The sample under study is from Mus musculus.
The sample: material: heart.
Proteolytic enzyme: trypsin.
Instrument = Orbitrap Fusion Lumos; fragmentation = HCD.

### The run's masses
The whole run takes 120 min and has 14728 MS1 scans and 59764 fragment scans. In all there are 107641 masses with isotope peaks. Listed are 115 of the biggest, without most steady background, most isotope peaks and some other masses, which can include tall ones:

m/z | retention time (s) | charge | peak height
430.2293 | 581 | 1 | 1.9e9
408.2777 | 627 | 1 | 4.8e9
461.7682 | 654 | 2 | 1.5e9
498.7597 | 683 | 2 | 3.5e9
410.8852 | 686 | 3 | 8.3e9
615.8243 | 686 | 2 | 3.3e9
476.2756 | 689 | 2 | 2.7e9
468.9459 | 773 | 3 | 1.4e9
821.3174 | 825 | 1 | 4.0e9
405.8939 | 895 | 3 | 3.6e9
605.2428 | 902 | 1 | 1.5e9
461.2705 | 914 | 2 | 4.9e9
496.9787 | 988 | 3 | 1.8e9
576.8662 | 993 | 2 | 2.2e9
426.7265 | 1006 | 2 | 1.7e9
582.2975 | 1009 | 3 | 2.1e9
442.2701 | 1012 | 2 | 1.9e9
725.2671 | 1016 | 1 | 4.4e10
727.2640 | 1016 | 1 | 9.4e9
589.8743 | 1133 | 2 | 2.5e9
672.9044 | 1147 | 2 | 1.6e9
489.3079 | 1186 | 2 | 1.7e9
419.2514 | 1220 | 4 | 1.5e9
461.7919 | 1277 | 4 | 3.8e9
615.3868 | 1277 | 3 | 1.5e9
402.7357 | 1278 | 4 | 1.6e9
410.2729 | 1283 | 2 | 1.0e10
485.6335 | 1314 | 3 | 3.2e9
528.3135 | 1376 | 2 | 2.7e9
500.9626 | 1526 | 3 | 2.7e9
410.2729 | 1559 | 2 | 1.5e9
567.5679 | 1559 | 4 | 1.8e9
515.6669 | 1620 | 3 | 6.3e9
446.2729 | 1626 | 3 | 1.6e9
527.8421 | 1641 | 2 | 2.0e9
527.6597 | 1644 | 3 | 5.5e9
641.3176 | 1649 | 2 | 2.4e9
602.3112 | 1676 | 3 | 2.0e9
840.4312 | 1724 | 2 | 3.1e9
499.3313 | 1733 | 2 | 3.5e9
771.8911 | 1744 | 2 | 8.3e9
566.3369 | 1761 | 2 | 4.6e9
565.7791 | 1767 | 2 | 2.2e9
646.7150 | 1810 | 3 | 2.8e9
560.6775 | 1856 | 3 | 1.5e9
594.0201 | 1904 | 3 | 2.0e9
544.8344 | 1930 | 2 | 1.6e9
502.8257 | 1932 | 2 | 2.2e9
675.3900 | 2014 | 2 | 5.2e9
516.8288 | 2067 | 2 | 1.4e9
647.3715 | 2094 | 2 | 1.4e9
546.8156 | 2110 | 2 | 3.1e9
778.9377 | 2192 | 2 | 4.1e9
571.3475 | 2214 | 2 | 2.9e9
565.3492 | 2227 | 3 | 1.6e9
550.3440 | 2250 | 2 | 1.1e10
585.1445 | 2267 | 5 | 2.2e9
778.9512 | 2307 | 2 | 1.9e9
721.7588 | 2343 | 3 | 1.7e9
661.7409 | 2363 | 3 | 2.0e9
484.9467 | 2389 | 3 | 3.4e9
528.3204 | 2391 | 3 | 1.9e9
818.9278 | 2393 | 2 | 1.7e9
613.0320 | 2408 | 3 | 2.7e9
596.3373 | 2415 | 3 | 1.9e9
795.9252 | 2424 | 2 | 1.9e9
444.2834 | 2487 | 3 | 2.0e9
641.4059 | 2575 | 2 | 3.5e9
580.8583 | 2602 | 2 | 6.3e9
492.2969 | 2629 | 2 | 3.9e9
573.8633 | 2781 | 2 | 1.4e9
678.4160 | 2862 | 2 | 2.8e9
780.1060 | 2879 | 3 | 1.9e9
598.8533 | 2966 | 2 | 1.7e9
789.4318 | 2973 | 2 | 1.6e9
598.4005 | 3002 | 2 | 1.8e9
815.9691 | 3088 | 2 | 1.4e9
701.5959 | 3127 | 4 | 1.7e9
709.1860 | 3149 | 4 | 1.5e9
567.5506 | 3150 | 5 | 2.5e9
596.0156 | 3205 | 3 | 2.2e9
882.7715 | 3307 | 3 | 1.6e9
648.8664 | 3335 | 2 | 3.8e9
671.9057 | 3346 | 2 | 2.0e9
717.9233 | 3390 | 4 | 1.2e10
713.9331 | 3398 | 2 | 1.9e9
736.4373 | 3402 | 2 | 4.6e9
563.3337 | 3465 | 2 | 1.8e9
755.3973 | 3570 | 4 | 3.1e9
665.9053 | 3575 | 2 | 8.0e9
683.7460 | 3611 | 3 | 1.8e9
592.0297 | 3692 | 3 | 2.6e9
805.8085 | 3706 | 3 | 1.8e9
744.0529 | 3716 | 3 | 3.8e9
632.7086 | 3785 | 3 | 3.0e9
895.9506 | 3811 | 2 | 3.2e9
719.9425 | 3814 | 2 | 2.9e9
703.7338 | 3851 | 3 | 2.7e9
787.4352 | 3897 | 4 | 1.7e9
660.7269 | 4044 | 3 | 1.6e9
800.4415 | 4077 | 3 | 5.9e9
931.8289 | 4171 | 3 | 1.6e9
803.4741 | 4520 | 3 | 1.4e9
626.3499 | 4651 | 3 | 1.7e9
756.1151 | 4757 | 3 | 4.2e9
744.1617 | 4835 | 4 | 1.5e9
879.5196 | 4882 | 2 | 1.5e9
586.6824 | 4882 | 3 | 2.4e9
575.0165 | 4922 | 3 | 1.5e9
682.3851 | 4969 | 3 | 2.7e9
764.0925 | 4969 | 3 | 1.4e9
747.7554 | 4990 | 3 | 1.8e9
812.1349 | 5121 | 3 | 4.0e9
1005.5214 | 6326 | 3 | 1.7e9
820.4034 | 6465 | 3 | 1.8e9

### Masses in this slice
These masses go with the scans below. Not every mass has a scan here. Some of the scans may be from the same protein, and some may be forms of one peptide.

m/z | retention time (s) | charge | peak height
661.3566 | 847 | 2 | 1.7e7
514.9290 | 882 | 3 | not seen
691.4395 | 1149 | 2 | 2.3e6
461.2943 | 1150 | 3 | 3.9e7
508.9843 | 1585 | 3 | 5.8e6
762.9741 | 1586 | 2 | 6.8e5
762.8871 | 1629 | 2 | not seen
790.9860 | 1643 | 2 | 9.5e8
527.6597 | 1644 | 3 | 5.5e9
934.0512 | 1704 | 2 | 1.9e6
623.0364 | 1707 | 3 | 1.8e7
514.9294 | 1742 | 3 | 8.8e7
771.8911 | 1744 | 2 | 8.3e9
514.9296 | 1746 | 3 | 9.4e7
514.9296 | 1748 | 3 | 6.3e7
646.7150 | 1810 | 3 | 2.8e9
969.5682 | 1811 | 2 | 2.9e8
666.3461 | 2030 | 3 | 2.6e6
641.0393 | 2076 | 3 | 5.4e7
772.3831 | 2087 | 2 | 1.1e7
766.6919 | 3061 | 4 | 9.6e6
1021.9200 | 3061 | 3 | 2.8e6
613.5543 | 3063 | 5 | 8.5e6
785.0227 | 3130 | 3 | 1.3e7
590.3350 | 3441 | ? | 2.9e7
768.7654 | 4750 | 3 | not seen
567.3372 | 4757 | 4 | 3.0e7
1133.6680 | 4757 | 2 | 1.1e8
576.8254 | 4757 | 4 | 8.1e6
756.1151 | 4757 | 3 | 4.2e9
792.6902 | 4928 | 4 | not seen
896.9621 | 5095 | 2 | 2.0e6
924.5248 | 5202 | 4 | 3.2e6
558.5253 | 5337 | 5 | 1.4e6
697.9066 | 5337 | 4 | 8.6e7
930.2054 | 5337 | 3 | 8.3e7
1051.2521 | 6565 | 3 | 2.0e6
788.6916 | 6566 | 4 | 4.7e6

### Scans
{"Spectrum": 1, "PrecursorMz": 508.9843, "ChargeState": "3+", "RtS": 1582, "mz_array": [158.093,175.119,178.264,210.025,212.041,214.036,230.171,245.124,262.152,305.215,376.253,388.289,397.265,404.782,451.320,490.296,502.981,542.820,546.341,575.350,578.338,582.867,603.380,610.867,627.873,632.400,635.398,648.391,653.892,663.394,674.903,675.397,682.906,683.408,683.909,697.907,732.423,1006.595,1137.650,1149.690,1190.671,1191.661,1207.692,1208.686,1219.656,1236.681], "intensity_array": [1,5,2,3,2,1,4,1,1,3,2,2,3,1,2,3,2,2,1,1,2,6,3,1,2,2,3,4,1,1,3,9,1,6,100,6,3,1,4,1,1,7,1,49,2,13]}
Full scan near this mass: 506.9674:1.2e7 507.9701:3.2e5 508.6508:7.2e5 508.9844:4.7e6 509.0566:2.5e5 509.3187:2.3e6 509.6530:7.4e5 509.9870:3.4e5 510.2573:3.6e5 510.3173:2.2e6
Best match: (tmtpro)-ANLEK(tmtpro)VSR
Match confidence: 90%
Close rivals: -
Protein: Myosin-6 (Myh6, Q02566)
Ions assigned: 582.867 is b5^2 | 175.119 is y1 | 490.296 is b2 | 397.265 is y4^2 | 603.380 is b3 | 305.215 is cleaved tag | 732.423 is b4 | 502.981 is p-H2O^3 | 376.253 is b1 | 632.400 is b6^2 | 262.152 is y2 | 158.093 is y1-NH3 | 1149.690 is y7 | 245.124 is y2-NH3 | 575.350 is y7^2

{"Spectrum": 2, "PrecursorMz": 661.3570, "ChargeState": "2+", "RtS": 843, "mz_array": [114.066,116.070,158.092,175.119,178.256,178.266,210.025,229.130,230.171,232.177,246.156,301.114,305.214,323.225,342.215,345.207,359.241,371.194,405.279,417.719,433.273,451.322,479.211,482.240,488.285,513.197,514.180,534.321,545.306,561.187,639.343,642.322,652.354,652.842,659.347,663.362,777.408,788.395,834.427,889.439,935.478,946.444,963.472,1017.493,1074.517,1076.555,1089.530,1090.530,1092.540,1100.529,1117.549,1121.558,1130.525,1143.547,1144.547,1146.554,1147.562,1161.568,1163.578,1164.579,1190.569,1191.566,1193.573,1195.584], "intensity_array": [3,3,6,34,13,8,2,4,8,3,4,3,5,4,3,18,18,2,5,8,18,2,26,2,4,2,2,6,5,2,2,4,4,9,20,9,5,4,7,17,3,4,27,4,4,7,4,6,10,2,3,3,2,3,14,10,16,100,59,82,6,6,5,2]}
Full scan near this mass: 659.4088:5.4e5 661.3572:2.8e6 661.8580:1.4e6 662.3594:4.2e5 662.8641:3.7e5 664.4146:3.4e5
Best match: (tmtpro)-QTENGELAR
Match confidence: 99%
Close rivals: -
Protein: Myosin-6 (Myh6, Q02566)
Ions assigned: 175.119 is y1 | 963.472 is b6 | 659.347 is y6 | 433.273 is b1 | 359.241 is y3 | 889.439 is y8 | 663.362 is b3 | 652.842 is p-NH3^2 | 1076.555 is b7 | 834.427 is b5 | 534.321 is b2 | 158.092 is y1-NH3 | 405.279 is a1 | 545.306 is y5 | 777.408 is b4 | 305.214 is cleaved tag | 229.130 is y2-NH3 | 946.444 is b6-NH3 | 246.156 is y2 | 652.354 is p-H2O^2 | 642.322 is y6-NH3 | 488.285 is y4 | 788.395 is y7 | 342.215 is y3-NH3 | 935.478 is a6 | 301.114 is internal-ENG | 371.194 is internal-GELA

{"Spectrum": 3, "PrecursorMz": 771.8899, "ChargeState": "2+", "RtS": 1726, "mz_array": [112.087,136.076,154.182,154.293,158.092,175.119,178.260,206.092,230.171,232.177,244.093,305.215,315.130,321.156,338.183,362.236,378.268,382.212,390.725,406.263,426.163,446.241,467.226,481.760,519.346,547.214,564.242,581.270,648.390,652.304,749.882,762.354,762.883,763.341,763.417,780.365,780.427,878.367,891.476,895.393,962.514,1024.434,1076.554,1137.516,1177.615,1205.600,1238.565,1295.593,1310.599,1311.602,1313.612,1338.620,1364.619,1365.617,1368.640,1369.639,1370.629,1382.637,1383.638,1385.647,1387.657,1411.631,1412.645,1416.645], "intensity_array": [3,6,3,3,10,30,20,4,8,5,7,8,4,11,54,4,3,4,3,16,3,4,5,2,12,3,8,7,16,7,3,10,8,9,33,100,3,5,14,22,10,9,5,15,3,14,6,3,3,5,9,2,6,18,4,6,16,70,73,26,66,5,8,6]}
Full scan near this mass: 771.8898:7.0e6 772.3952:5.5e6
Best match: (tmtpro)-TLEDQANEYR
Match confidence: 99%
Close rivals: -
Protein: Myosin-6 (Myh6, Q02566)
Ions assigned: 780.365 is y6 | 338.183 is y2 | 763.417 is b4 | 175.119 is y1 | 895.393 is y7 | 648.390 is b3 | 406.263 is b1 | 1137.516 is y9 | 1205.600 is b8 | 891.476 is b5 | 519.346 is b2 | 321.156 is y2-NH3 | 158.092 is y1-NH3 | 762.354 is y6-H2O | 962.514 is b6 | 1024.434 is y8 | 763.341 is y6-NH3 | 564.242 is y4-NH3 | 762.883 is p-H2O^2 | 305.215 is cleaved tag | 581.270 is y4 | 244.093 is internal-DQ | 652.304 is y5 | 136.076 is immonium Y | 1076.554 is b7 | 878.367 is y7-NH3 | 467.226 is y3 | 315.130 is internal-DQA | 378.268 is a1 | 112.087 is immonium R-NH3

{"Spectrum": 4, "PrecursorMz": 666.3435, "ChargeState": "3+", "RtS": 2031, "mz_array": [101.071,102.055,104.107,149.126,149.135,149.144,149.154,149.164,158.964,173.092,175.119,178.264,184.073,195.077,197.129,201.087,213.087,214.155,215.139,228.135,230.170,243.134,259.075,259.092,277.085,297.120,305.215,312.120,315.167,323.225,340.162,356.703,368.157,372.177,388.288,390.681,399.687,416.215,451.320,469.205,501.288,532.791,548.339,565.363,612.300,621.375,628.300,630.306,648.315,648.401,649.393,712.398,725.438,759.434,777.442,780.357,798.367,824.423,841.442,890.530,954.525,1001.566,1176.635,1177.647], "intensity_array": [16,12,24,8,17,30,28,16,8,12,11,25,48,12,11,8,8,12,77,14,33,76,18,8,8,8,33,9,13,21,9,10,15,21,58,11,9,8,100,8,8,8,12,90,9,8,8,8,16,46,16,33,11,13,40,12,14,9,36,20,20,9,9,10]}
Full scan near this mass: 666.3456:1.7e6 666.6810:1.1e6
Best match: LEEAGGATSVQIEM(ox)NK(tmtpro)
Match confidence: 99%
Close rivals: -
Protein: Myosin-6 (Myh6, Q02566) (or a close relative)
Ions assigned: 451.320 is y1 | 565.363 is y2 | 215.139 is a2 | 243.134 is b2 | 648.401 is y3-CH4SO | 777.442 is y4-CH4SO | 841.442 is y4 | 305.215 is cleaved tag | 712.398 is y3 | 372.177 is b3 | 954.525 is y5 | 890.530 is y5-CH4SO | 101.071 is immonium Q | 798.367 is b9-H2O | 315.167 is internal-SVQ | 548.339 is y2-NH3 | 102.055 is immonium E | 356.703 is y3^2 | 824.423 is y4-NH3 | 628.300 is b7 | 416.215 is internal-TSVQ | 532.791 is y6-H2O^2

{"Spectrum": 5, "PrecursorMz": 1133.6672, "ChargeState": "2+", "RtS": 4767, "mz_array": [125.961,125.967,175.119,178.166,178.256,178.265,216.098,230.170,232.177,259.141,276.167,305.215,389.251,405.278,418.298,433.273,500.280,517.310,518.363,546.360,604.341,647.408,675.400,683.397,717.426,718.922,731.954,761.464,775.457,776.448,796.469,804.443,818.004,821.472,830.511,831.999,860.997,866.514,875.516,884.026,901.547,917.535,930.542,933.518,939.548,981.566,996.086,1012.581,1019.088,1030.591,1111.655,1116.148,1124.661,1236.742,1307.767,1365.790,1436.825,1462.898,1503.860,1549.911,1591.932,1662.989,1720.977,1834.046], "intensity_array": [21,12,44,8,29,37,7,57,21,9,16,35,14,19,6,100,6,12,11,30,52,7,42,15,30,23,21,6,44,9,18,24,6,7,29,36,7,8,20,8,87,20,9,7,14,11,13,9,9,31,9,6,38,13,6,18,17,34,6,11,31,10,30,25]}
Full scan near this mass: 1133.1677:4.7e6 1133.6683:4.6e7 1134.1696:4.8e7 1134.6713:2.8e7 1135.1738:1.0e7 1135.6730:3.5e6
Best match: (tmtpro)-QLEEK(tmtpro)EALISQLTR
Match confidence: 99%
Close rivals: -
Protein: Myosin-6 (Myh6, Q02566)
Ions assigned: 433.273 is b1 | 901.547 is y8 | 604.341 is y5 | 175.119 is y1 | 775.457 is b8^2 | 675.400 is b3 | 1124.661 is p-H2O^2 | 831.999 is b9^2 | 305.215 is cleaved tag | 1462.898 is y10 | 1030.591 is y9 | 1591.932 is y11 | 717.426 is y6 | 546.360 is b2 | 1720.977 is y12 | 830.511 is y7 | 1834.046 is y13 | 804.443 is b4 | 718.922 is b7^2 | 731.954 is y10^2 | 917.535 is y13^2 | 875.516 is b10^2 | 405.278 is a1 | 1365.790 is b6 | 796.469 is y11^2 | 1436.825 is b7 | 276.167 is y2 | 939.548 is b11^2 | 389.251 is y3 | 996.086 is b12^2 | 1236.742 is b5 | 517.310 is y4 | 1549.911 is b8 | 518.363 is a2 | 1662.989 is b9 | 1012.581 is y9-H2O | 259.141 is y2-NH3 | 930.542 is b11-H2O^2 | 776.448 is a4 | 866.514 is b10-H2O^2 | 647.408 is a3 | 860.997 is y12^2 | 216.098 is internal-SQ | 500.280 is y4-NH3

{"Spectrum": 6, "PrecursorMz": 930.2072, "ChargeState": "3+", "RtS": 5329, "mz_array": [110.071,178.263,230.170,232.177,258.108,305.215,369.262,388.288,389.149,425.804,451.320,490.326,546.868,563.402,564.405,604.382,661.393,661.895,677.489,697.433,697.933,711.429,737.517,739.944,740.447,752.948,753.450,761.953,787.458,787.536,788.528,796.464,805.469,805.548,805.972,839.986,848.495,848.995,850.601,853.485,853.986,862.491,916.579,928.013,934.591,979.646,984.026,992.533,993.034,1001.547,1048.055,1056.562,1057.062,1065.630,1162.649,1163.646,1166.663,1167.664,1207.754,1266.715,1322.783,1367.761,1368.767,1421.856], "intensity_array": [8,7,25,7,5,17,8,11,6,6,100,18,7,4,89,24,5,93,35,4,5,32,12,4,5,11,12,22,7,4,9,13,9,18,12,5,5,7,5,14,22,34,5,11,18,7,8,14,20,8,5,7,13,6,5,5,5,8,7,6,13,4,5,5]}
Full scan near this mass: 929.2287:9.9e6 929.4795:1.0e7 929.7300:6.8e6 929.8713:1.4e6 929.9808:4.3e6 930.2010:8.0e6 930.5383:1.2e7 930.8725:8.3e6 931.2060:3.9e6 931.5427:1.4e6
Best match: (tmtpro)-K(tmtpro)LELDDVTSNMEQIIK(tmtpro)
Match confidence: 99%
Close rivals: -
Protein: Myosin-6 (Myh6, Q02566) (or a close relative)
Ions assigned: 451.320 is y1 | 661.895 is b6^2 | 564.405 is y2 | 677.489 is y3 | 862.491 is b10^2 | 711.429 is b7^2 | 604.382 is b5^2 | 761.953 is b8^2 | 853.986 is b10-H2O^2+i | 993.034 is b12^2+i | 490.326 is b3^2 | 805.548 is y4 | 934.591 is y5 | 305.215 is cleaved tag | 992.533 is b12^2 | 853.485 is b10-H2O^2 | 1057.062 is b13^2+i | 796.464 is b9-H2O^2 | 1322.783 is b6 | 737.517 is b1 | 805.972 is b9^2+i | 753.450 is b8-H2O^2+i | 928.013 is b11^2 | 752.948 is b8-H2O^2 | 788.528 is y4-NH3 | 805.469 is b9^2 | 369.262 is b1^2 | 984.026 is b12-NH3^2 | 1207.754 is b5 | 979.646 is b3 | 546.868 is b4^2 | 1056.562 is b13^2 | 425.804 is b2^2 | 1065.630 is y6 | 389.149 is internal-MEQ | 1266.715 is y8 | 850.601 is b2 | 916.579 is y5-H2O | 1421.856 is b7 | 1163.646 is y7-NH3+i | 258.108 is internal-EQ | 1162.649 is y7-NH3 | 1048.055 is b13-NH3^2 | 1368.767 is y9+i | 787.536 is y4-H2O | 1367.761 is y9

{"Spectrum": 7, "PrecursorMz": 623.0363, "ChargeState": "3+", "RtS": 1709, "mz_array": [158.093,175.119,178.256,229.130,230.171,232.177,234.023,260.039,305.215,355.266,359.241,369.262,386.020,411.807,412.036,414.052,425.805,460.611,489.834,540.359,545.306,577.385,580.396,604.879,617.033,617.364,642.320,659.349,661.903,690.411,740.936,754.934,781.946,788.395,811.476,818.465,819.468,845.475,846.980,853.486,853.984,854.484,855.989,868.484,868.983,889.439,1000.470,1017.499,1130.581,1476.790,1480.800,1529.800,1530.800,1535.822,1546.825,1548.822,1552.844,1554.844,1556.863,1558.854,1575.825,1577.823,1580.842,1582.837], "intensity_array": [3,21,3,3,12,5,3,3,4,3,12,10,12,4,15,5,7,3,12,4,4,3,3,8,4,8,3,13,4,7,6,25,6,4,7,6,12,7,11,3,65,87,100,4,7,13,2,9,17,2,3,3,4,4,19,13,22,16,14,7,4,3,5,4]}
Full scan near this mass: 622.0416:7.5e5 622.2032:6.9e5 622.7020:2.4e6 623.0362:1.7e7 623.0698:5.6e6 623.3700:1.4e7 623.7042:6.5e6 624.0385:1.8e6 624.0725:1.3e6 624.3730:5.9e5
Against scan 2, this peptide measures about 545.39 Da heavier. The peaks in common include scan 2's y1, y3, y5, y6, y7 and y8.
Best match: (tmtpro)-K(tmtpro)LQTENGELAR
Match confidence: 99%
Close rivals: -
Protein: Myosin-6 (Myh6, Q02566)
Ions assigned: 754.934 is b8^2 | 175.119 is y1 | 1130.581 is y10 | 659.349 is y6 | 889.439 is y8 | 359.241 is y3 | 489.834 is b3^2 | 369.262 is b1^2 | 1017.499 is y9 | 604.879 is b5^2 | 617.364 is p-NH3^3 | 425.805 is b2^2 | 690.411 is b7^2 | 811.476 is b9^2 | 788.395 is y7 | 545.306 is y5 | 617.033 is p-H2O^3 | 305.215 is cleaved tag | 540.359 is b4^2 | 661.903 is b6^2 | 229.130 is y2-NH3 | 642.320 is y6-NH3 | 158.093 is y1-NH3 | 1000.470 is y9-NH3

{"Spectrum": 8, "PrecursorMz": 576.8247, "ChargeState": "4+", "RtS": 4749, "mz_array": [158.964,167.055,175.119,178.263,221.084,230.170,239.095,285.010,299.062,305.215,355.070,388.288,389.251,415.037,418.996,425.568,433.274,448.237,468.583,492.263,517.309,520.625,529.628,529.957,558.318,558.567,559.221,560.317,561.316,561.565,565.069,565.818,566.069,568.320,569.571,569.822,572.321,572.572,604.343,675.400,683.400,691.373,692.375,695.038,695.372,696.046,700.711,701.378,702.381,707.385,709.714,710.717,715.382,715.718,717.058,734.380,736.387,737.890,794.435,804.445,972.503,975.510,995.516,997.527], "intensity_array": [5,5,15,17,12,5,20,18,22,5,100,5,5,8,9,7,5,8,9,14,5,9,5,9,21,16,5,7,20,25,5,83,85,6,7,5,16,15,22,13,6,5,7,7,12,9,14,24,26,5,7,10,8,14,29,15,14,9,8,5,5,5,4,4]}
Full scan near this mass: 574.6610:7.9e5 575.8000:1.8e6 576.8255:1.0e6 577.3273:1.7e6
Compared with scan 5, this peptide measures about 37.95 Da heavier. Shared peaks include scan 5's b1, b3, b4, y1, y3, y4 and y5. Moved by the same mass, divided by the ion's charge: that scan's b7^2 to 737.890, b8^2 to 794.435.
Best match: (tmtpro)-QLEEK(tmtpro)EALISQLTR plus a calcium ion in place of two protons (+37.947 Da), site not determined
Match confidence: 75%
Close rivals: -
Protein: Myosin-6 (Myh6, Q02566), if the peptide is right
Ions assigned: 604.343 is y5 | 572.321 is p-H2O^4 | 572.572 is p-NH3^4 | 175.119 is y1 | 675.400 is b3 | 737.890 is b7^2 | 794.435 is b8^2 | 517.309 is y4 | 433.274 is b1 | 389.251 is y3 | 804.445 is b4 | 305.215 is cleaved tag

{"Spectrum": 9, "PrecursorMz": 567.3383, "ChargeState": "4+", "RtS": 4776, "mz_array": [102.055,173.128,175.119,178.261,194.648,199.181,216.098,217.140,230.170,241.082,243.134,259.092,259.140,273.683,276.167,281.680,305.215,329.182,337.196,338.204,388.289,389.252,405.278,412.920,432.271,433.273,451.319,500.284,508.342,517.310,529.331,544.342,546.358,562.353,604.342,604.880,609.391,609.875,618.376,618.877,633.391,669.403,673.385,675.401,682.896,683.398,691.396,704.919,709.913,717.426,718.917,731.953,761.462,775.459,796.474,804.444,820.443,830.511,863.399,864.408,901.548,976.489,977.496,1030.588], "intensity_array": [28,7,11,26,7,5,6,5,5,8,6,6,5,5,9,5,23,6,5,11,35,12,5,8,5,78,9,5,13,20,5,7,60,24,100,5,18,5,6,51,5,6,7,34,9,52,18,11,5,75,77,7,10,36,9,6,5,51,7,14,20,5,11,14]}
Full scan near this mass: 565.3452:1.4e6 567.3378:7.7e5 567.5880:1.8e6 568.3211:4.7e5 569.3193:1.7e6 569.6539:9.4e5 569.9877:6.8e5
Same neutral mass as scan 5, in a different charge state and at about the same time. The peaks in common include that scan's y4, y5, y6, y7, y8, y9, y10^2 and y11^2.
Best match: (tmtpro)-QLEEK(tmtpro)EALISQLTR
Match confidence: 99%
Close rivals: -
Protein: Myosin-6 (Myh6, Q02566)
Ions assigned: 604.342 is y5 | 433.273 is b1 | 718.917 is b7^2 | 717.426 is y6 | 546.358 is b2 | 683.398 is b6^2 | 618.877 is b5^2 | 830.511 is y7 | 775.459 is b8^2 | 675.401 is b3 | 102.055 is immonium E | 562.353 is internal-EK(tmtpro) | 305.215 is cleaved tag | 517.310 is y4 | 901.548 is y8 | 691.396 is internal-EEK(tmtpro) | 1030.588 is y9 | 389.252 is y3 | 175.119 is y1 | 796.474 is y11^2 | 276.167 is y2 | 241.082 is internal-EE-H2O | 544.342 is internal-EK(tmtpro)-H2O | 731.953 is y10^2 | 673.385 is internal-EEK(tmtpro)-H2O | 259.092 is internal-EE | 329.182 is internal-ISQ | 804.444 is b4 | 216.098 is internal-SQ | 243.134 is internal-LE | 633.391 is internal-K(tmtpro)EA | 259.140 is y2-NH3 | 500.284 is y4-NH3 | 609.875 is b5-H2O^2 | 529.331 is b2-NH3 | 405.278 is a1 | 820.443 is internal-EEK(tmtpro)E | 709.913 is b7-H2O^2

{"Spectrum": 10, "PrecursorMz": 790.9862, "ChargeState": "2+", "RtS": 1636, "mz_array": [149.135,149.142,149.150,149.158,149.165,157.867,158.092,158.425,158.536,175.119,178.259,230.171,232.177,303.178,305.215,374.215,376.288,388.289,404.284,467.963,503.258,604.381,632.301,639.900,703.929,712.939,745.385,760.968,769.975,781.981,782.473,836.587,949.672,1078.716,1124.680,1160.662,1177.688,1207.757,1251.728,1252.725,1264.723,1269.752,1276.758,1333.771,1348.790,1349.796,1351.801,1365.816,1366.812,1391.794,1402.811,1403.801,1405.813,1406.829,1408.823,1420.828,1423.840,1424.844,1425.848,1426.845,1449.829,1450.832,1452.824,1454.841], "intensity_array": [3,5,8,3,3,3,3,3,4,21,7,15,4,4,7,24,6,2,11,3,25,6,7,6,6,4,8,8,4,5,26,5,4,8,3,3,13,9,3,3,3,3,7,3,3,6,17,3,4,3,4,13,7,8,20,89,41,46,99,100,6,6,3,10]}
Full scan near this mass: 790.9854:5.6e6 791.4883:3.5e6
Best match: (tmtpro)-VK(tmtpro)LEEAQR
Match confidence: 99%
Close rivals: -
Protein: Myosin-6 (Myh6, Q02566)
Ions assigned: 782.473 is p-NH3^2 | 503.258 is y4 | 374.215 is y3 | 175.119 is y1 | 1177.688 is y7 | 404.284 is b1 | 1207.757 is b5 | 1078.716 is b4 | 745.385 is y6 | 305.215 is cleaved tag | 632.301 is y5 | 604.381 is b5^2 | 703.929 is b7^2 | 376.288 is a1 | 639.900 is b6^2 | 836.587 is b2 | 781.981 is p-H2O^2 | 949.672 is b3 | 303.178 is y2 | 1160.662 is y7-NH3 | 158.092 is y1-NH3

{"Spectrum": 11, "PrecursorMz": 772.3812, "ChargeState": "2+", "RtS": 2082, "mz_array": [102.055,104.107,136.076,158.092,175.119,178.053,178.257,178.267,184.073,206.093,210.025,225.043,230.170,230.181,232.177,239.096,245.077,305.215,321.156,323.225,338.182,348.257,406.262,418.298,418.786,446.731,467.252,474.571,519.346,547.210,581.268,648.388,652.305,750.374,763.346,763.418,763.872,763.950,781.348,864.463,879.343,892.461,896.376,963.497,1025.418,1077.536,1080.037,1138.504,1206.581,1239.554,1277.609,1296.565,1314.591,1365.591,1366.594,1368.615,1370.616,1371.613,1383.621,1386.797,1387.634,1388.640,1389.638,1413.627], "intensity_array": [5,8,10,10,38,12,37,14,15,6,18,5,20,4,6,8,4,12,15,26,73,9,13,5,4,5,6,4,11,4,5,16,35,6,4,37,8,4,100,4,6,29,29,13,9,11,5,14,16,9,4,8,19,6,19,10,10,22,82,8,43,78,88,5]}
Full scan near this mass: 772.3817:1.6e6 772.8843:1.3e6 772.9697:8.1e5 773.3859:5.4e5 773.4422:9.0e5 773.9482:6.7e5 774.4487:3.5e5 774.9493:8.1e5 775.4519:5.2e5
Relative to scan 3, this peptide measures about 0.98 Da heavier. The peaks in common include that scan's b1, b2, b3, b4, y1, y2, y4 and y5. Moved by the same mass: scan 3's b5 to 892.461, b6 to 963.497, b7 to 1077.536, b8 to 1206.581, y6 to 781.348.
Best match: (tmtpro)-TLEDQ(deam)ANEYR
Match confidence: 99%
Close rivals: -
Protein: Myosin-6 (Myh6, Q02566)
Ions assigned: 781.348 is y6 | 338.182 is y2 | 175.119 is y1 | 763.418 is b4 | 652.305 is y5 | 892.461 is b5 | 896.376 is y7 | 648.388 is b3 | 1206.581 is b8 | 321.156 is y2-NH3 | 1138.504 is y9 | 963.497 is b6 | 406.262 is b1 | 305.215 is cleaved tag | 1077.536 is b7 | 519.346 is b2 | 158.092 is y1-NH3 | 136.076 is immonium Y | 1025.418 is y8 | 763.872 is p-NH3^2 | 879.343 is y7-NH3 | 581.268 is y4 | 102.055 is immonium E | 864.463 is a5 | 245.077 is internal-ED

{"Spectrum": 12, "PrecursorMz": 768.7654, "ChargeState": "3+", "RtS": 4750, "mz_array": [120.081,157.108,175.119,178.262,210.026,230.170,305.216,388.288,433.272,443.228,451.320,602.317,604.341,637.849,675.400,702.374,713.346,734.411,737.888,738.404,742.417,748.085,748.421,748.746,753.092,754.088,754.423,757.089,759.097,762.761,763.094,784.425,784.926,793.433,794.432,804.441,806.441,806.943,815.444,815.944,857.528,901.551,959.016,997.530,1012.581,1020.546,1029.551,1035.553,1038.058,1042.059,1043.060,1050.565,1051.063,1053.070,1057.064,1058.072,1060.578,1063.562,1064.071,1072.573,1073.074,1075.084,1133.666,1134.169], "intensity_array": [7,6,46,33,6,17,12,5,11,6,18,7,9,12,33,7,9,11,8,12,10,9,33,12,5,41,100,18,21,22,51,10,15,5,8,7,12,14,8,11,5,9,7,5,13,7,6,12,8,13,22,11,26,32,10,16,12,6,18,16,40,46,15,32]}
Against scan 9, the neutral mass is about 37.95 Da heavier. Shared peaks include scan 9's b1, b3, y1, y5 and y8. Shifted by that mass, divided by the ion's charge: scan 9's b5^2 to 637.849, b6^2 to 702.374, b7^2 to 737.888, b8^2 to 794.432, y11^2 to 815.444.
Best match: (tmtpro)-QLEEK(tmtpro)EALISQLTR with a calcium ion in place of two protons (+37.947 Da) (unlocalised)
Match confidence: 90%
Close rivals: -
Protein: Myosin-6 (Myh6, Q02566)
Ions assigned: 763.094 is p-NH3^3 | 175.119 is y1 | 675.400 is b3 | 762.761 is p-H2O^3 | 806.943 is y11-H2O^2+i | 1012.581 is y9-H2O | 637.849 is b5^2 | 305.216 is cleaved tag | 806.441 is y11-H2O^2 | 815.944 is y11^2+i | 433.272 is b1 | 1057.064 is b13-NH3^2 | 604.341 is y5 | 901.551 is y8 | 794.432 is b8^2 | 737.888 is b7^2 | 815.444 is y11^2 | 702.374 is b6^2 | 157.108 is y1-H2O

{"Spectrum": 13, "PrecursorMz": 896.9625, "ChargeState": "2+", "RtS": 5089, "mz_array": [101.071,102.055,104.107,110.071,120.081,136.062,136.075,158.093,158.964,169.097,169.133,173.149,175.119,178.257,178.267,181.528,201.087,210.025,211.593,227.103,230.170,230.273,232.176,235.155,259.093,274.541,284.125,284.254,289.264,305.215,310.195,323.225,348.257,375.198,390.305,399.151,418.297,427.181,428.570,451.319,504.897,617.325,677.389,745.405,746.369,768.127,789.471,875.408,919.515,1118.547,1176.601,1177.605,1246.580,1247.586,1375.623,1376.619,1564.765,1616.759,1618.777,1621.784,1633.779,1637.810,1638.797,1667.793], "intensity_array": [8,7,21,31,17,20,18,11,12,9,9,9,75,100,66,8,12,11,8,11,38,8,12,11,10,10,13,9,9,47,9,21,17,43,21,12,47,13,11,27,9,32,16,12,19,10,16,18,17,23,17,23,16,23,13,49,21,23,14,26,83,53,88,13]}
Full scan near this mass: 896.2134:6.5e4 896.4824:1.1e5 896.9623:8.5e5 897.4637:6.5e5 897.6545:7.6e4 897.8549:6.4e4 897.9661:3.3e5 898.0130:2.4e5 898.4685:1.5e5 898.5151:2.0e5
Best match: (tmtpro)-IEELEEEIEAER
Match confidence: 50%
Close rivals: (tmtpro)-IEELEEELEAER 50%
Protein: Myosin-6 (Myh6, Q02566) (or a close relative)
Ions assigned for the leading candidate: 175.119 is y1 | 305.215 is cleaved tag | 418.297 is b1 | 375.198 is y3 | 617.325 is y5 | 1177.605 is b7+i | 1247.586 is y10+i | 390.305 is a1 | 746.369 is y6 | 875.408 is y7 | 1176.601 is b7 | 1246.580 is y10 | 789.471 is b4 | 1375.623 is y11 | 158.093 is y1-NH3 | 102.055 is immonium E

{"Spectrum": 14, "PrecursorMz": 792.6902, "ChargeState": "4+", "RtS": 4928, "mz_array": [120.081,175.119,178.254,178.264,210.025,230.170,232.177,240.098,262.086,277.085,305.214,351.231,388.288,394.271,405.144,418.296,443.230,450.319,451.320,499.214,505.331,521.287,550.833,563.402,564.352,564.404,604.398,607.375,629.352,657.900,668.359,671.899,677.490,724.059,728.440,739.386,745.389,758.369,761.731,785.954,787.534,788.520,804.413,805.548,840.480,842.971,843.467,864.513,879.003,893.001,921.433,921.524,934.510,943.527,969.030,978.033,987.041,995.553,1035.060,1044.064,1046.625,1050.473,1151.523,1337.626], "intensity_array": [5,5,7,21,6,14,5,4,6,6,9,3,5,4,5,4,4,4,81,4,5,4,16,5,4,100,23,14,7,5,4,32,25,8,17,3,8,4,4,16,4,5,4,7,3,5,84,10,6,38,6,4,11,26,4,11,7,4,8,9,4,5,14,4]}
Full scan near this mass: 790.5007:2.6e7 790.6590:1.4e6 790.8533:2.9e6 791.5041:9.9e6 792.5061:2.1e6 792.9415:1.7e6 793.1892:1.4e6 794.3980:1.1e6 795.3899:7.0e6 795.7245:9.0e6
Relative to scan 6, the neutral mass is about 379.13 Da heavier. Recurring here: that scan's y1, y2, y3 and y4.
Best match: (tmtpro)-SEFK(tmtpro)LELDDVTSNM(ox)EQIIK(tmtpro)
Match confidence: 99%
Close rivals: -
Protein: Myosin-6 (Myh6, Q02566) (or a close relative)
Ions assigned: 564.404 is y2 | 843.467 is b9^2 | 451.320 is y1 | 893.001 is b10^2 | 671.899 is b6^2 | 943.527 is b11^2 | 677.490 is y3 | 728.440 is b7^2 | 550.833 is b4^2 | 785.954 is b8^2 | 607.375 is b5^2 | 978.033 is b12-H2O^2 | 305.214 is cleaved tag | 1044.064 is b13^2 | 1035.060 is b13-H2O^2 | 805.548 is y4 | 987.041 is b12^2 | 277.085 is internal-M(ox)E | 262.086 is internal-NM(ox) | 788.520 is y4-NH3 | 405.144 is internal-M(ox)EQ | 120.081 is immonium F | 521.287 is b2 | 668.359 is b3 | 787.534 is y4-H2O

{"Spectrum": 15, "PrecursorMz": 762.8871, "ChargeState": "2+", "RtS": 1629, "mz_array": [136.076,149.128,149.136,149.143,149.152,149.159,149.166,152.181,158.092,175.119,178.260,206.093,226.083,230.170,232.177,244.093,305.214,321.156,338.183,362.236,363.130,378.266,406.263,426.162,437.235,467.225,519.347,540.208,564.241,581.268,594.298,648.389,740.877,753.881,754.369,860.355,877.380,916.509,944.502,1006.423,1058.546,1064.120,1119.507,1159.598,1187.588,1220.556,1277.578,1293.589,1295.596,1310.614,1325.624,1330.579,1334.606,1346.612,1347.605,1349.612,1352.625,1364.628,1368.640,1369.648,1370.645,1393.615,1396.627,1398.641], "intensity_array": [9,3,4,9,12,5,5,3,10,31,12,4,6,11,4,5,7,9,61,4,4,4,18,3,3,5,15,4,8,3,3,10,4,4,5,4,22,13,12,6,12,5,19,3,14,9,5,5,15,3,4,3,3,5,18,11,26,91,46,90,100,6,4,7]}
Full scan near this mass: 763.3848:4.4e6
Relative to scan 3, the neutral mass is about 18.01 Da lighter. The peaks in common include that scan's b1, b2, b3, y1, y2, y3 and y4. Moved by the same mass: that scan's b6 to 944.502, b7 to 1058.546, b8 to 1187.588, y7 to 877.380, y8 to 1006.423.
Best match: (tmtpro)-TLED(-h2o)QANEYR
Match confidence: 85%
Close rivals: -
Protein: Myosin-6 (Myh6, Q02566)
Ions assigned: 338.183 is y2 | 175.119 is y1 | 877.380 is y7 | 1119.507 is y9 | 406.263 is b1 | 519.347 is b2 | 1187.588 is b8 | 916.509 is a6 | 944.502 is b6 | 1058.546 is b7 | 158.092 is y1-NH3 | 648.389 is b3 | 321.156 is y2-NH3 | 136.076 is immonium Y | 564.241 is y4-NH3 | 305.214 is cleaved tag | 1006.423 is y8 | 754.369 is p-NH3^2 | 467.225 is y3 | 860.355 is y7-NH3 | 753.881 is p-H2O^2 | 378.266 is a1 | 1159.598 is a8 | 581.268 is y4 | 426.162 is internal-ED(-h2o)QA

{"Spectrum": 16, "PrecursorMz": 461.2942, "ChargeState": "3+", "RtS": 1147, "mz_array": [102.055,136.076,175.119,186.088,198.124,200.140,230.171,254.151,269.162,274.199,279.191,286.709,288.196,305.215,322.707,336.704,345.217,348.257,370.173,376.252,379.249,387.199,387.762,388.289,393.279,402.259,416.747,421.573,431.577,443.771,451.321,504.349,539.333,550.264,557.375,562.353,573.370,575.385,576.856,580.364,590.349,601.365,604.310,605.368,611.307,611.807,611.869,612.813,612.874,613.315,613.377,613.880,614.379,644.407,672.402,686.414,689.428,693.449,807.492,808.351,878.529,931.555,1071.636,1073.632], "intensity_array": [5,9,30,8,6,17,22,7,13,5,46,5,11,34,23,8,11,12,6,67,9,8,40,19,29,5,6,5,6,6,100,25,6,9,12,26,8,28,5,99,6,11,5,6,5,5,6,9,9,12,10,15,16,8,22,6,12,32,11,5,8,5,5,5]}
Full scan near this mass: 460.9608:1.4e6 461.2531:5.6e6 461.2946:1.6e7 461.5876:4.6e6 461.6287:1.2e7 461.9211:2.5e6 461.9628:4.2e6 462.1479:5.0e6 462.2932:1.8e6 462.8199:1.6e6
Best match: AK(tmtpro)ANLEK(tmtpro)
Match confidence: 98%
Close rivals: -
Protein: Myosin-6 (Myh6, Q02566) (or a close relative)
Ions assigned: 451.321 is y1 | 580.364 is y2 | 279.191 is b3-H2O^2 | 305.215 is cleaved tag | 693.449 is y3 | 575.385 is b3 | 562.353 is y2-H2O | 504.349 is b2 | 672.402 is b4-NH3 | 689.428 is b4 | 557.375 is b3-H2O | 345.217 is b4^2 | 288.196 is b3^2 | 807.492 is y4 | 186.088 is internal-AN | 336.704 is b4-NH3^2 | 878.529 is y5 | 931.555 is b6 | 102.055 is immonium E

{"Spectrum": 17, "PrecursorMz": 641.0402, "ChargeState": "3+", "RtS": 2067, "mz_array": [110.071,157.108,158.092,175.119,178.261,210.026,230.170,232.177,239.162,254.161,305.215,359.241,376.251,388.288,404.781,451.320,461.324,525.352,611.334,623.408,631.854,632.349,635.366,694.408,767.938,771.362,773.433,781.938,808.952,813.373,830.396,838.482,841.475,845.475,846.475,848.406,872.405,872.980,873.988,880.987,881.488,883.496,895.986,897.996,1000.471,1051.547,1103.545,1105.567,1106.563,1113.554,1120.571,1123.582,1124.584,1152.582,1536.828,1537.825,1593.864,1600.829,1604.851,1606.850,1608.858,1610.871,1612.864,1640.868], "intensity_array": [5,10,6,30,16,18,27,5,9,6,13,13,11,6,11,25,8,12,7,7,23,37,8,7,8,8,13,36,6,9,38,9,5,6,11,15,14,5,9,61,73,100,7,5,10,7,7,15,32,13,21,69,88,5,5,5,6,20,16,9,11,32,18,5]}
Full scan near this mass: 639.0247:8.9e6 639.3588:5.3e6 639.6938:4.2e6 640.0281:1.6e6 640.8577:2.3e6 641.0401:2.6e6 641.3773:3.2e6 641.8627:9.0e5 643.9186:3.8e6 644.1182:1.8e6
Against scan 7, this peptide measures about 54.01 Da heavier. The peaks in common include scan 7's y1 and y3. Shifted by that mass, divided by the ion's charge: that scan's b8^2 to 781.938 (b9^2 here), b9^2 to 838.482 (b10^2 here).
Best match: (tmtpro)-AK(tmtpro)LQTEN(-nh3)GELAR
Match confidence: 70%
Close rivals: -
Protein: Myosin-6 (Myh6, Q02566), if the peptide is right
Ions assigned: 781.938 is b9^2 | 175.119 is y1 | 872.405 is y8 | 1113.554 is y10 | 305.215 is cleaved tag | 359.241 is y3 | 773.433 is y11^2 | 525.352 is b4^2 | 404.781 is b2^2 | 376.251 is b1 | 1000.471 is y9 | 157.108 is y1-H2O | 838.482 is b10^2 | 461.324 is b3^2 | 771.362 is y7 | 635.366 is p-NH3^3 | 158.092 is y1-NH3

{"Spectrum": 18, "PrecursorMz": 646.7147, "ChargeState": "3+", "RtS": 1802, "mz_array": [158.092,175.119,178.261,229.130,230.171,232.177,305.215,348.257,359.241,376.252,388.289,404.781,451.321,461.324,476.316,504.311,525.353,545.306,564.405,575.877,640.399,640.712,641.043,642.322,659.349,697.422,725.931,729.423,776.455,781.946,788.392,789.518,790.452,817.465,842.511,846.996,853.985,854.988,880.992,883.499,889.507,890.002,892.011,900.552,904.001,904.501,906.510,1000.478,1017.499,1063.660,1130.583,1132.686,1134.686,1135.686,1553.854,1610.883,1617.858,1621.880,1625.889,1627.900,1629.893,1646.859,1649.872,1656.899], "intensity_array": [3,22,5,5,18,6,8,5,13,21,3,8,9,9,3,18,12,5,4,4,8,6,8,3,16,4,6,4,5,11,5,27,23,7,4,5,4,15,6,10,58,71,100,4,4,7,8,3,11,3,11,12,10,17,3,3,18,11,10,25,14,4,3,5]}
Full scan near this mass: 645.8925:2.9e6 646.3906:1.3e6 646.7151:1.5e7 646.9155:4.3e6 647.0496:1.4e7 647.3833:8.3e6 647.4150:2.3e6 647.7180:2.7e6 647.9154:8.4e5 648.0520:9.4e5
Relative to scan 7, this peptide measures about 71.04 Da heavier. Shared peaks include that scan's y1, y3, y5, y6, y7, y9 and y10. Moved by the same mass, divided by the ion's charge: that scan's b1^2 to 404.781 (b2^2 here), b2^2 to 461.324 (b3^2 here), b3^2 to 525.353 (b4^2 here), b4^2 to 575.877 (b5^2 here), b5^2 to 640.399 (b6^2 here).
Best match: (tmtpro)-AK(tmtpro)LQTENGELAR
Match confidence: 99%
Close rivals: -
Protein: Myosin-6 (Myh6, Q02566)
Ions assigned: 790.452 is b9^2 | 175.119 is y1 | 376.252 is b1 | 659.349 is y6 | 359.241 is y3 | 525.353 is b4^2 | 1017.499 is y9 | 781.946 is y11^2 | 1130.583 is y10 | 461.324 is b3^2 | 305.215 is cleaved tag | 404.781 is b2^2 | 640.399 is b6^2 | 641.043 is p-NH3^3 | 640.712 is p-H2O^3 | 725.931 is b8^2 | 846.996 is b10^2 | 788.392 is y7 | 229.130 is y2-NH3 | 545.306 is y5 | 348.257 is a1 | 575.877 is b5^2 | 697.422 is b7^2 | 642.322 is y6-NH3 | 1000.478 is y9-NH3 | 158.092 is y1-NH3

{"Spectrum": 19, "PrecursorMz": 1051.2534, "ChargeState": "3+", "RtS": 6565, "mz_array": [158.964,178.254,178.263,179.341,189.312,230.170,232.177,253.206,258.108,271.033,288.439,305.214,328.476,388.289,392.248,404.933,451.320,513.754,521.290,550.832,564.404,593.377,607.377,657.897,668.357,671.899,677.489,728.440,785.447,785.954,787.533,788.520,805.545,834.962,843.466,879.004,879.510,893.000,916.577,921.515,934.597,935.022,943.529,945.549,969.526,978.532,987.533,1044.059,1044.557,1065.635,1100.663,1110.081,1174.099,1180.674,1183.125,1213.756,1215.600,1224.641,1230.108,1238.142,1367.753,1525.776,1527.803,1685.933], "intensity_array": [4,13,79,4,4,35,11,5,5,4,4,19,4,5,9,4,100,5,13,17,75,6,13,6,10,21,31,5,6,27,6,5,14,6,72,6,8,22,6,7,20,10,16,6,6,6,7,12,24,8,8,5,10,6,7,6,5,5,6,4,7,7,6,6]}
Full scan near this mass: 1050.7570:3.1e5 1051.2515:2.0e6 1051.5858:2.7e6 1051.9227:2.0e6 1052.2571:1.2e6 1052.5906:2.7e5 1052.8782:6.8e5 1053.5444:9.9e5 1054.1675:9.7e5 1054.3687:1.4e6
Relative to scan 14, this peptide measures about 15.99 Da lighter. The peaks in common include that scan's b9^2, b10^2, b11^2, b13^2, y1, y2, y3 and y4.
Best match: (tmtpro)-SEFK(tmtpro)LELDDVTSNMEQIIK(tmtpro)
Match confidence: 99%
Close rivals: -
Protein: Myosin-6 (Myh6, Q02566) (or a close relative)
Ions assigned: 451.320 is y1 | 564.404 is y2 | 843.466 is b9^2 | 677.489 is y3 | 785.954 is b8^2 | 1044.557 is b13^2+i | 893.000 is b10^2 | 671.899 is b6^2 | 934.597 is y5 | 305.214 is cleaved tag | 550.832 is b4^2 | 943.529 is b11^2 | 805.545 is y4 | 521.290 is b2 | 607.377 is b5^2 | 1044.059 is b13^2 | 935.022 is b11-NH3^2 | 668.357 is b3 | 1174.099 is b15^2 | 392.248 is b1 | 1100.663 is b4 | 1065.635 is y6 | 1367.753 is y9 | 916.577 is y5-H2O | 978.532 is b12-NH3^2 | 834.962 is b9-NH3^2 | 1685.933 is b9 | 1213.756 is b5 | 787.533 is y4-H2O | 788.520 is y4-NH3 | 728.440 is b7^2 | 258.108 is internal-EQ | 1238.142 is b16^2

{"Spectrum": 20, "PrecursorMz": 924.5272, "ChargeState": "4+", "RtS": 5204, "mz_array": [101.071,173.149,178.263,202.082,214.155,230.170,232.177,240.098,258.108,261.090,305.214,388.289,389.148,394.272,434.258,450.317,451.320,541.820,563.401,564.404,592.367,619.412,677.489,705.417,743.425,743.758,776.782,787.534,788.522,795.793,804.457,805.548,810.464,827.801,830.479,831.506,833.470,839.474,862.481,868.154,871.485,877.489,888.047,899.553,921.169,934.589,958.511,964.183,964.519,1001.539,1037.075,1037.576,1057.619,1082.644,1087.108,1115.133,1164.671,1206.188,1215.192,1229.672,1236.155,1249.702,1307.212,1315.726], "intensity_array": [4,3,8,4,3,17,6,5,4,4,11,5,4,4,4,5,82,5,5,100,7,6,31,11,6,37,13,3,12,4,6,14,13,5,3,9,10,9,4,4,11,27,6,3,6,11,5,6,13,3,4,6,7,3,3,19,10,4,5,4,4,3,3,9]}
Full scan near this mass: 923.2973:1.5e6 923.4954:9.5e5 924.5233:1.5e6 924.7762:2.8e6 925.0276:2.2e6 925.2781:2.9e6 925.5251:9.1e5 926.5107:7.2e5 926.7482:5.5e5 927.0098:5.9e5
Relative to scan 19, this peptide measures about 543.34 Da heavier. Shared peaks include scan 19's y1, y2, y3, y4 and y5. Moved by the same mass, divided by the ion's charge: scan 19's b8^2 to 1057.619 (b10^2 here), b9^2 to 1115.133 (b11^2 here), b10^2 to 1164.671 (b12^2 here), b11^2 to 1215.192 (b13^2 here), b13^2 to 1315.726 (b15^2 here).
Best match: (tmtpro)-EK(tmtpro)SEFK(tmtpro)LELD(-h2o)DVTSNMEQIIK(tmtpro)
Match confidence: 50%
Close rivals: (tmtpro)-EK(tmtpro)SEFK(tmtpro)LE(-h2o)LDDVTSNMEQIIK(tmtpro) 30%; (tmtpro)-EK(tmtpro)SEFK(tmtpro)LELDD(-h2o)VTSNMEQIIK(tmtpro) 5%
Protein: Myosin-6 (Myh6, Q02566) (or a close relative)
Ions assigned for the leading candidate: 564.404 is y2 | 451.320 is y1 | 743.758 is b11^3 | 677.489 is y3 | 877.489 is b15^3 | 1115.133 is b11^2 | 805.548 is y4 | 776.782 is b12^3 | 810.464 is b13^3 | 964.519 is b17^3+i | 788.522 is y4-NH3 | 934.589 is y5 | 305.214 is cleaved tag | 705.417 is b10^3 | 1164.671 is b12^2 | 831.506 is b6^2 | 1315.726 is b15^2 | 839.474 is b14^3 | 1057.619 is b10^2 | 592.367 is b7^3 | 964.183 is b17^3 | 921.169 is b16^3 | 888.047 is b7^2 | 541.820 is b4^2 | 1215.192 is b13^2 | 240.098 is internal-EQ-H2O | 101.071 is immonium Q | 1206.188 is b13-H2O^2 | 202.082 is internal-SN | 258.108 is internal-EQ | 389.148 is internal-MEQ | 434.258 is b1 | 261.090 is internal-ME | 1082.644 is b4 | 787.534 is y4-H2O

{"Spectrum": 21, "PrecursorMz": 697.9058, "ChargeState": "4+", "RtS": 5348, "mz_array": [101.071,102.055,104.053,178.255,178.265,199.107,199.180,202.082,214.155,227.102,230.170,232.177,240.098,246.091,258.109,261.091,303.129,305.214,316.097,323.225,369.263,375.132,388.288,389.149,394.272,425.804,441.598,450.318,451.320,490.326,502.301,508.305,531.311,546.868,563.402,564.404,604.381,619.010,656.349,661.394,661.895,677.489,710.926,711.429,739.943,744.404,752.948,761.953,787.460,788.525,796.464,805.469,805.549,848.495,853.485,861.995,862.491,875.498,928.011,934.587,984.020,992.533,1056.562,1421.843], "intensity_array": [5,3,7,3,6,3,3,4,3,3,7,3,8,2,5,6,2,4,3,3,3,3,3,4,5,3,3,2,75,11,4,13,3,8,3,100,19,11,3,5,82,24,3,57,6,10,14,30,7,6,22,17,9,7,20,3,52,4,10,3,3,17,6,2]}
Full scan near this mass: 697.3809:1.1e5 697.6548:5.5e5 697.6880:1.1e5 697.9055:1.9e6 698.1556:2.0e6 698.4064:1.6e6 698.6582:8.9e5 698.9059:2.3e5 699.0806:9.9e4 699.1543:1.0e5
The same neutral mass as scan 6, in a different charge state and at about the same time. The peaks in common include that scan's b11^2, b12^2, b13^2, y1, y2, y3, y4 and y5.
Best match: (tmtpro)-K(tmtpro)LELDDVTSNMEQIIK(tmtpro)
Match confidence: 99%
Close rivals: -
Protein: Myosin-6 (Myh6, Q02566) (or a close relative)
Ions assigned: 564.404 is y2 | 661.895 is b6^2 | 451.320 is y1 | 711.429 is b7^2 | 862.491 is b10^2 | 761.953 is b8^2 | 677.489 is y3 | 796.464 is b9-H2O^2 | 853.485 is b10-H2O^2 | 604.381 is b5^2 | 805.469 is b9^2 | 992.533 is b12^2 | 752.948 is b8-H2O^2 | 490.326 is b3^2 | 928.011 is b11^2 | 805.549 is y4 | 546.868 is b4^2 | 240.098 is internal-EQ-H2O | 104.053 is immonium M | 1056.562 is b13^2 | 788.525 is y4-NH3 | 261.091 is internal-ME | 101.071 is immonium Q | 258.109 is internal-EQ | 202.082 is internal-SN | 305.214 is cleaved tag | 389.149 is internal-MEQ | 425.804 is b2^2 | 934.587 is y5 | 984.020 is b12-NH3^2 | 375.132 is internal-NME | 369.263 is b1^2 | 102.055 is immonium E | 303.129 is internal-TSN | 1421.843 is b7 | 246.091 is internal-NM

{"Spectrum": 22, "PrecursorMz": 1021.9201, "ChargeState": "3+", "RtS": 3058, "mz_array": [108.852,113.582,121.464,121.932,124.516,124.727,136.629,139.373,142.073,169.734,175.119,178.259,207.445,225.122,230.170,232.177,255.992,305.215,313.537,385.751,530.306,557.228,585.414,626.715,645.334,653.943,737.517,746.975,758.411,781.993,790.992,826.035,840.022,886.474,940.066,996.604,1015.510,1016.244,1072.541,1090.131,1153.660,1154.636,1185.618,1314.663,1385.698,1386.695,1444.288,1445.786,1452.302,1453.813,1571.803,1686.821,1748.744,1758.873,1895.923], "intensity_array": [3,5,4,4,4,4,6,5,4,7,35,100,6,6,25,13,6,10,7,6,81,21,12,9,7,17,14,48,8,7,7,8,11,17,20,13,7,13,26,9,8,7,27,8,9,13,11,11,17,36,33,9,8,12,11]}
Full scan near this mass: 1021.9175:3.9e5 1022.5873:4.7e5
Best match: (tmtpro)-K(tmtpro)K(tmtpro)HADSVAELGEQIDNLQR
Match confidence: 99%
Close rivals: -
Protein: Myosin-6 (Myh6, Q02566) (or a close relative)
Ions assigned: 530.306 is y4 | 746.975 is b5^2 | 175.119 is y1 | 1571.803 is y14 | 1185.618 is y10 | 1072.541 is y9 | 940.066 is b9^2 | 653.943 is b3^2 | 886.474 is y7 | 737.517 is b1 | 1386.695 is y12+i | 1016.244 is p-NH3^3 | 996.604 is b10^2 | 585.414 is b2^2 | 840.022 is b7^2 | 305.215 is cleaved tag | 1385.698 is y12 | 1686.821 is y15 | 1314.663 is y11 | 758.411 is y6 | 1153.660 is b13^2 | 1015.510 is y8 | 645.334 is y5

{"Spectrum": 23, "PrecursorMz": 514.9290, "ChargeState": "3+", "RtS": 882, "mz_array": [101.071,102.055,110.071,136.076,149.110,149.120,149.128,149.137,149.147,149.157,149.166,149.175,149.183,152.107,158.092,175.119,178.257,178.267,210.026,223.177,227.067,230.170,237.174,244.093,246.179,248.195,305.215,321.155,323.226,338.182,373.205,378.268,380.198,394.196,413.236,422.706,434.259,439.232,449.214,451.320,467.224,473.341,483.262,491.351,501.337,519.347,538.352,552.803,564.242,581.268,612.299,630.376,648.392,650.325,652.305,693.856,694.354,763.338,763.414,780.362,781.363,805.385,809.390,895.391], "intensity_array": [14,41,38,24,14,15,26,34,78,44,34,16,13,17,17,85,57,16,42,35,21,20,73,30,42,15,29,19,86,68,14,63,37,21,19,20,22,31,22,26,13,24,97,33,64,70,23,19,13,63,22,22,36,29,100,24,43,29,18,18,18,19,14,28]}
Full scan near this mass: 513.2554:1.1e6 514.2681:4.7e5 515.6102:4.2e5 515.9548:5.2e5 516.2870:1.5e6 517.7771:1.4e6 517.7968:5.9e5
Same neutral mass as scan 3, in a different charge state, but 14 min earlier. Recurring here: scan 3's b4, y1, y2, y3, y4, y5, y6 and y7.
Best match: (tmtpro)-TLEDQANEYR
Match confidence: 99%
Close rivals: -
Protein: Myosin-6 (Myh6, Q02566)
Ions assigned: 652.305 is y5 | 175.119 is y1 | 519.347 is b2 | 338.182 is y2 | 501.337 is b2-H2O | 581.268 is y4 | 378.268 is a1 | 102.055 is immonium E | 648.392 is b3 | 491.351 is a2 | 305.215 is cleaved tag | 763.338 is y6-NH3 | 895.391 is y7 | 136.076 is immonium Y | 449.214 is y3-H2O | 630.376 is b3-H2O | 321.155 is y2-NH3 | 763.414 is b4 | 780.362 is y6 | 158.092 is y1-NH3 | 101.071 is immonium Q | 467.224 is y3 | 564.242 is y4-NH3

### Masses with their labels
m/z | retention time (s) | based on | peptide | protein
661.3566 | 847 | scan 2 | (tmtpro)-QTENGELAR | Myh6
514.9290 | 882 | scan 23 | (tmtpro)-TLEDQANEYR | Myh6
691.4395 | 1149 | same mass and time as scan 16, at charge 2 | AK(tmtpro)ANLEK(tmtpro) | Myh6 (or a close relative)
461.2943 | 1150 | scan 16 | AK(tmtpro)ANLEK(tmtpro) | Myh6 (or a close relative)
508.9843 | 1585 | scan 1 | (tmtpro)-ANLEK(tmtpro)VSR | Myh6
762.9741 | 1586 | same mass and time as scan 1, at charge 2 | (tmtpro)-ANLEK(tmtpro)VSR | Myh6
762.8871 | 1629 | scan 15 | (tmtpro)-TLED(-h2o)QANEYR | Myh6
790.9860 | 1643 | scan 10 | (tmtpro)-VK(tmtpro)LEEAQR | Myh6
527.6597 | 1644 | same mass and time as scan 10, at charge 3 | (tmtpro)-VK(tmtpro)LEEAQR | Myh6
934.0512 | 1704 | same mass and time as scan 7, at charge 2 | (tmtpro)-K(tmtpro)LQTENGELAR | Myh6
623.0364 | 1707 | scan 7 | (tmtpro)-K(tmtpro)LQTENGELAR | Myh6
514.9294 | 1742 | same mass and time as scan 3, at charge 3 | (tmtpro)-TLEDQANEYR | Myh6
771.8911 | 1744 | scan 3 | (tmtpro)-TLEDQANEYR | Myh6
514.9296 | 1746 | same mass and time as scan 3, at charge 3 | (tmtpro)-TLEDQANEYR | Myh6
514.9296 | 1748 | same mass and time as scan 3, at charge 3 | (tmtpro)-TLEDQANEYR | Myh6
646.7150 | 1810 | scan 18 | (tmtpro)-AK(tmtpro)LQTENGELAR | Myh6
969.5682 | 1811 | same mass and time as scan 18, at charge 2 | (tmtpro)-AK(tmtpro)LQTENGELAR | Myh6
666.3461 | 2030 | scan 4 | LEEAGGATSVQIEM(ox)NK(tmtpro) | Myh6 (or a close relative)
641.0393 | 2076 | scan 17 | (tmtpro)-AK(tmtpro)LQTEN(-nh3)GELAR (uncertain) | Myh6, if the peptide is right
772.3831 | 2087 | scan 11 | (tmtpro)-TLEDQ(deam)ANEYR | Myh6
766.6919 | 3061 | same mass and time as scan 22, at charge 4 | (tmtpro)-K(tmtpro)K(tmtpro)HADSVAELGEQIDNLQR | Myh6 (or a close relative)
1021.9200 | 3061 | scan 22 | (tmtpro)-K(tmtpro)K(tmtpro)HADSVAELGEQIDNLQR | Myh6 (or a close relative)
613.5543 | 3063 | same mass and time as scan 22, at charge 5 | (tmtpro)-K(tmtpro)K(tmtpro)HADSVAELGEQIDNLQR | Myh6 (or a close relative)
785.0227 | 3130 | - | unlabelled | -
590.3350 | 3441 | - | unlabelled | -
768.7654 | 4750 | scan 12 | (tmtpro)-QLEEK(tmtpro)EALISQLTR plus a calcium ion in place of two protons (+37.947 Da), site not determined | Myh6
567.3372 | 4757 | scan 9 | (tmtpro)-QLEEK(tmtpro)EALISQLTR | Myh6
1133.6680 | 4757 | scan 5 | (tmtpro)-QLEEK(tmtpro)EALISQLTR | Myh6
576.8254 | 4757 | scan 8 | (tmtpro)-QLEEK(tmtpro)EALISQLTR + a calcium ion in place of two protons (+37.947 Da) (site open) (uncertain) | Myh6, if the peptide is right
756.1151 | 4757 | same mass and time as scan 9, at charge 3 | (tmtpro)-QLEEK(tmtpro)EALISQLTR | Myh6
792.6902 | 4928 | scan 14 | (tmtpro)-SEFK(tmtpro)LELDDVTSNM(ox)EQIIK(tmtpro) | Myh6 (or a close relative)
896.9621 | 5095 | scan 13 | (tmtpro)-IEELEEEIEAER (I or L uncertain) | Myh6 (or a close relative)
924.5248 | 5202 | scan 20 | (tmtpro)-EK(tmtpro)SEFK(tmtpro)LELD(-h2o)DVTSNMEQIIK(tmtpro) (site uncertain) | Myh6 (or a close relative)
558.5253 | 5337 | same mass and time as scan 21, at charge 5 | (tmtpro)-K(tmtpro)LELDDVTSNMEQIIK(tmtpro) | Myh6 (or a close relative)
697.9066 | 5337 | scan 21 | (tmtpro)-K(tmtpro)LELDDVTSNMEQIIK(tmtpro) | Myh6 (or a close relative)
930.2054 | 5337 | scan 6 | (tmtpro)-K(tmtpro)LELDDVTSNMEQIIK(tmtpro) | Myh6 (or a close relative)
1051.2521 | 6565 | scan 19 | (tmtpro)-SEFK(tmtpro)LELDDVTSNMEQIIK(tmtpro) | Myh6 (or a close relative)
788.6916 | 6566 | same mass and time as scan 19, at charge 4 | (tmtpro)-SEFK(tmtpro)LELDDVTSNMEQIIK(tmtpro) | Myh6 (or a close relative)

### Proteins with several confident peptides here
- Scans 1, 2, 3, 4, 5, 6, 7, 9, 10, 11, 12, 13, 14, 15, 16, 18, 19, 20, 21, 22 and 23: 14 peptides of Myosin-6 (Myh6, Q02566). These scans cover residues 1117-1128, 1152-1167, 1196-1214, 1222-1270 and 1280-1305 of its 1938 residues. 7 of the peptides could also come from a close relative. Scans 8 and 17 may belong here too.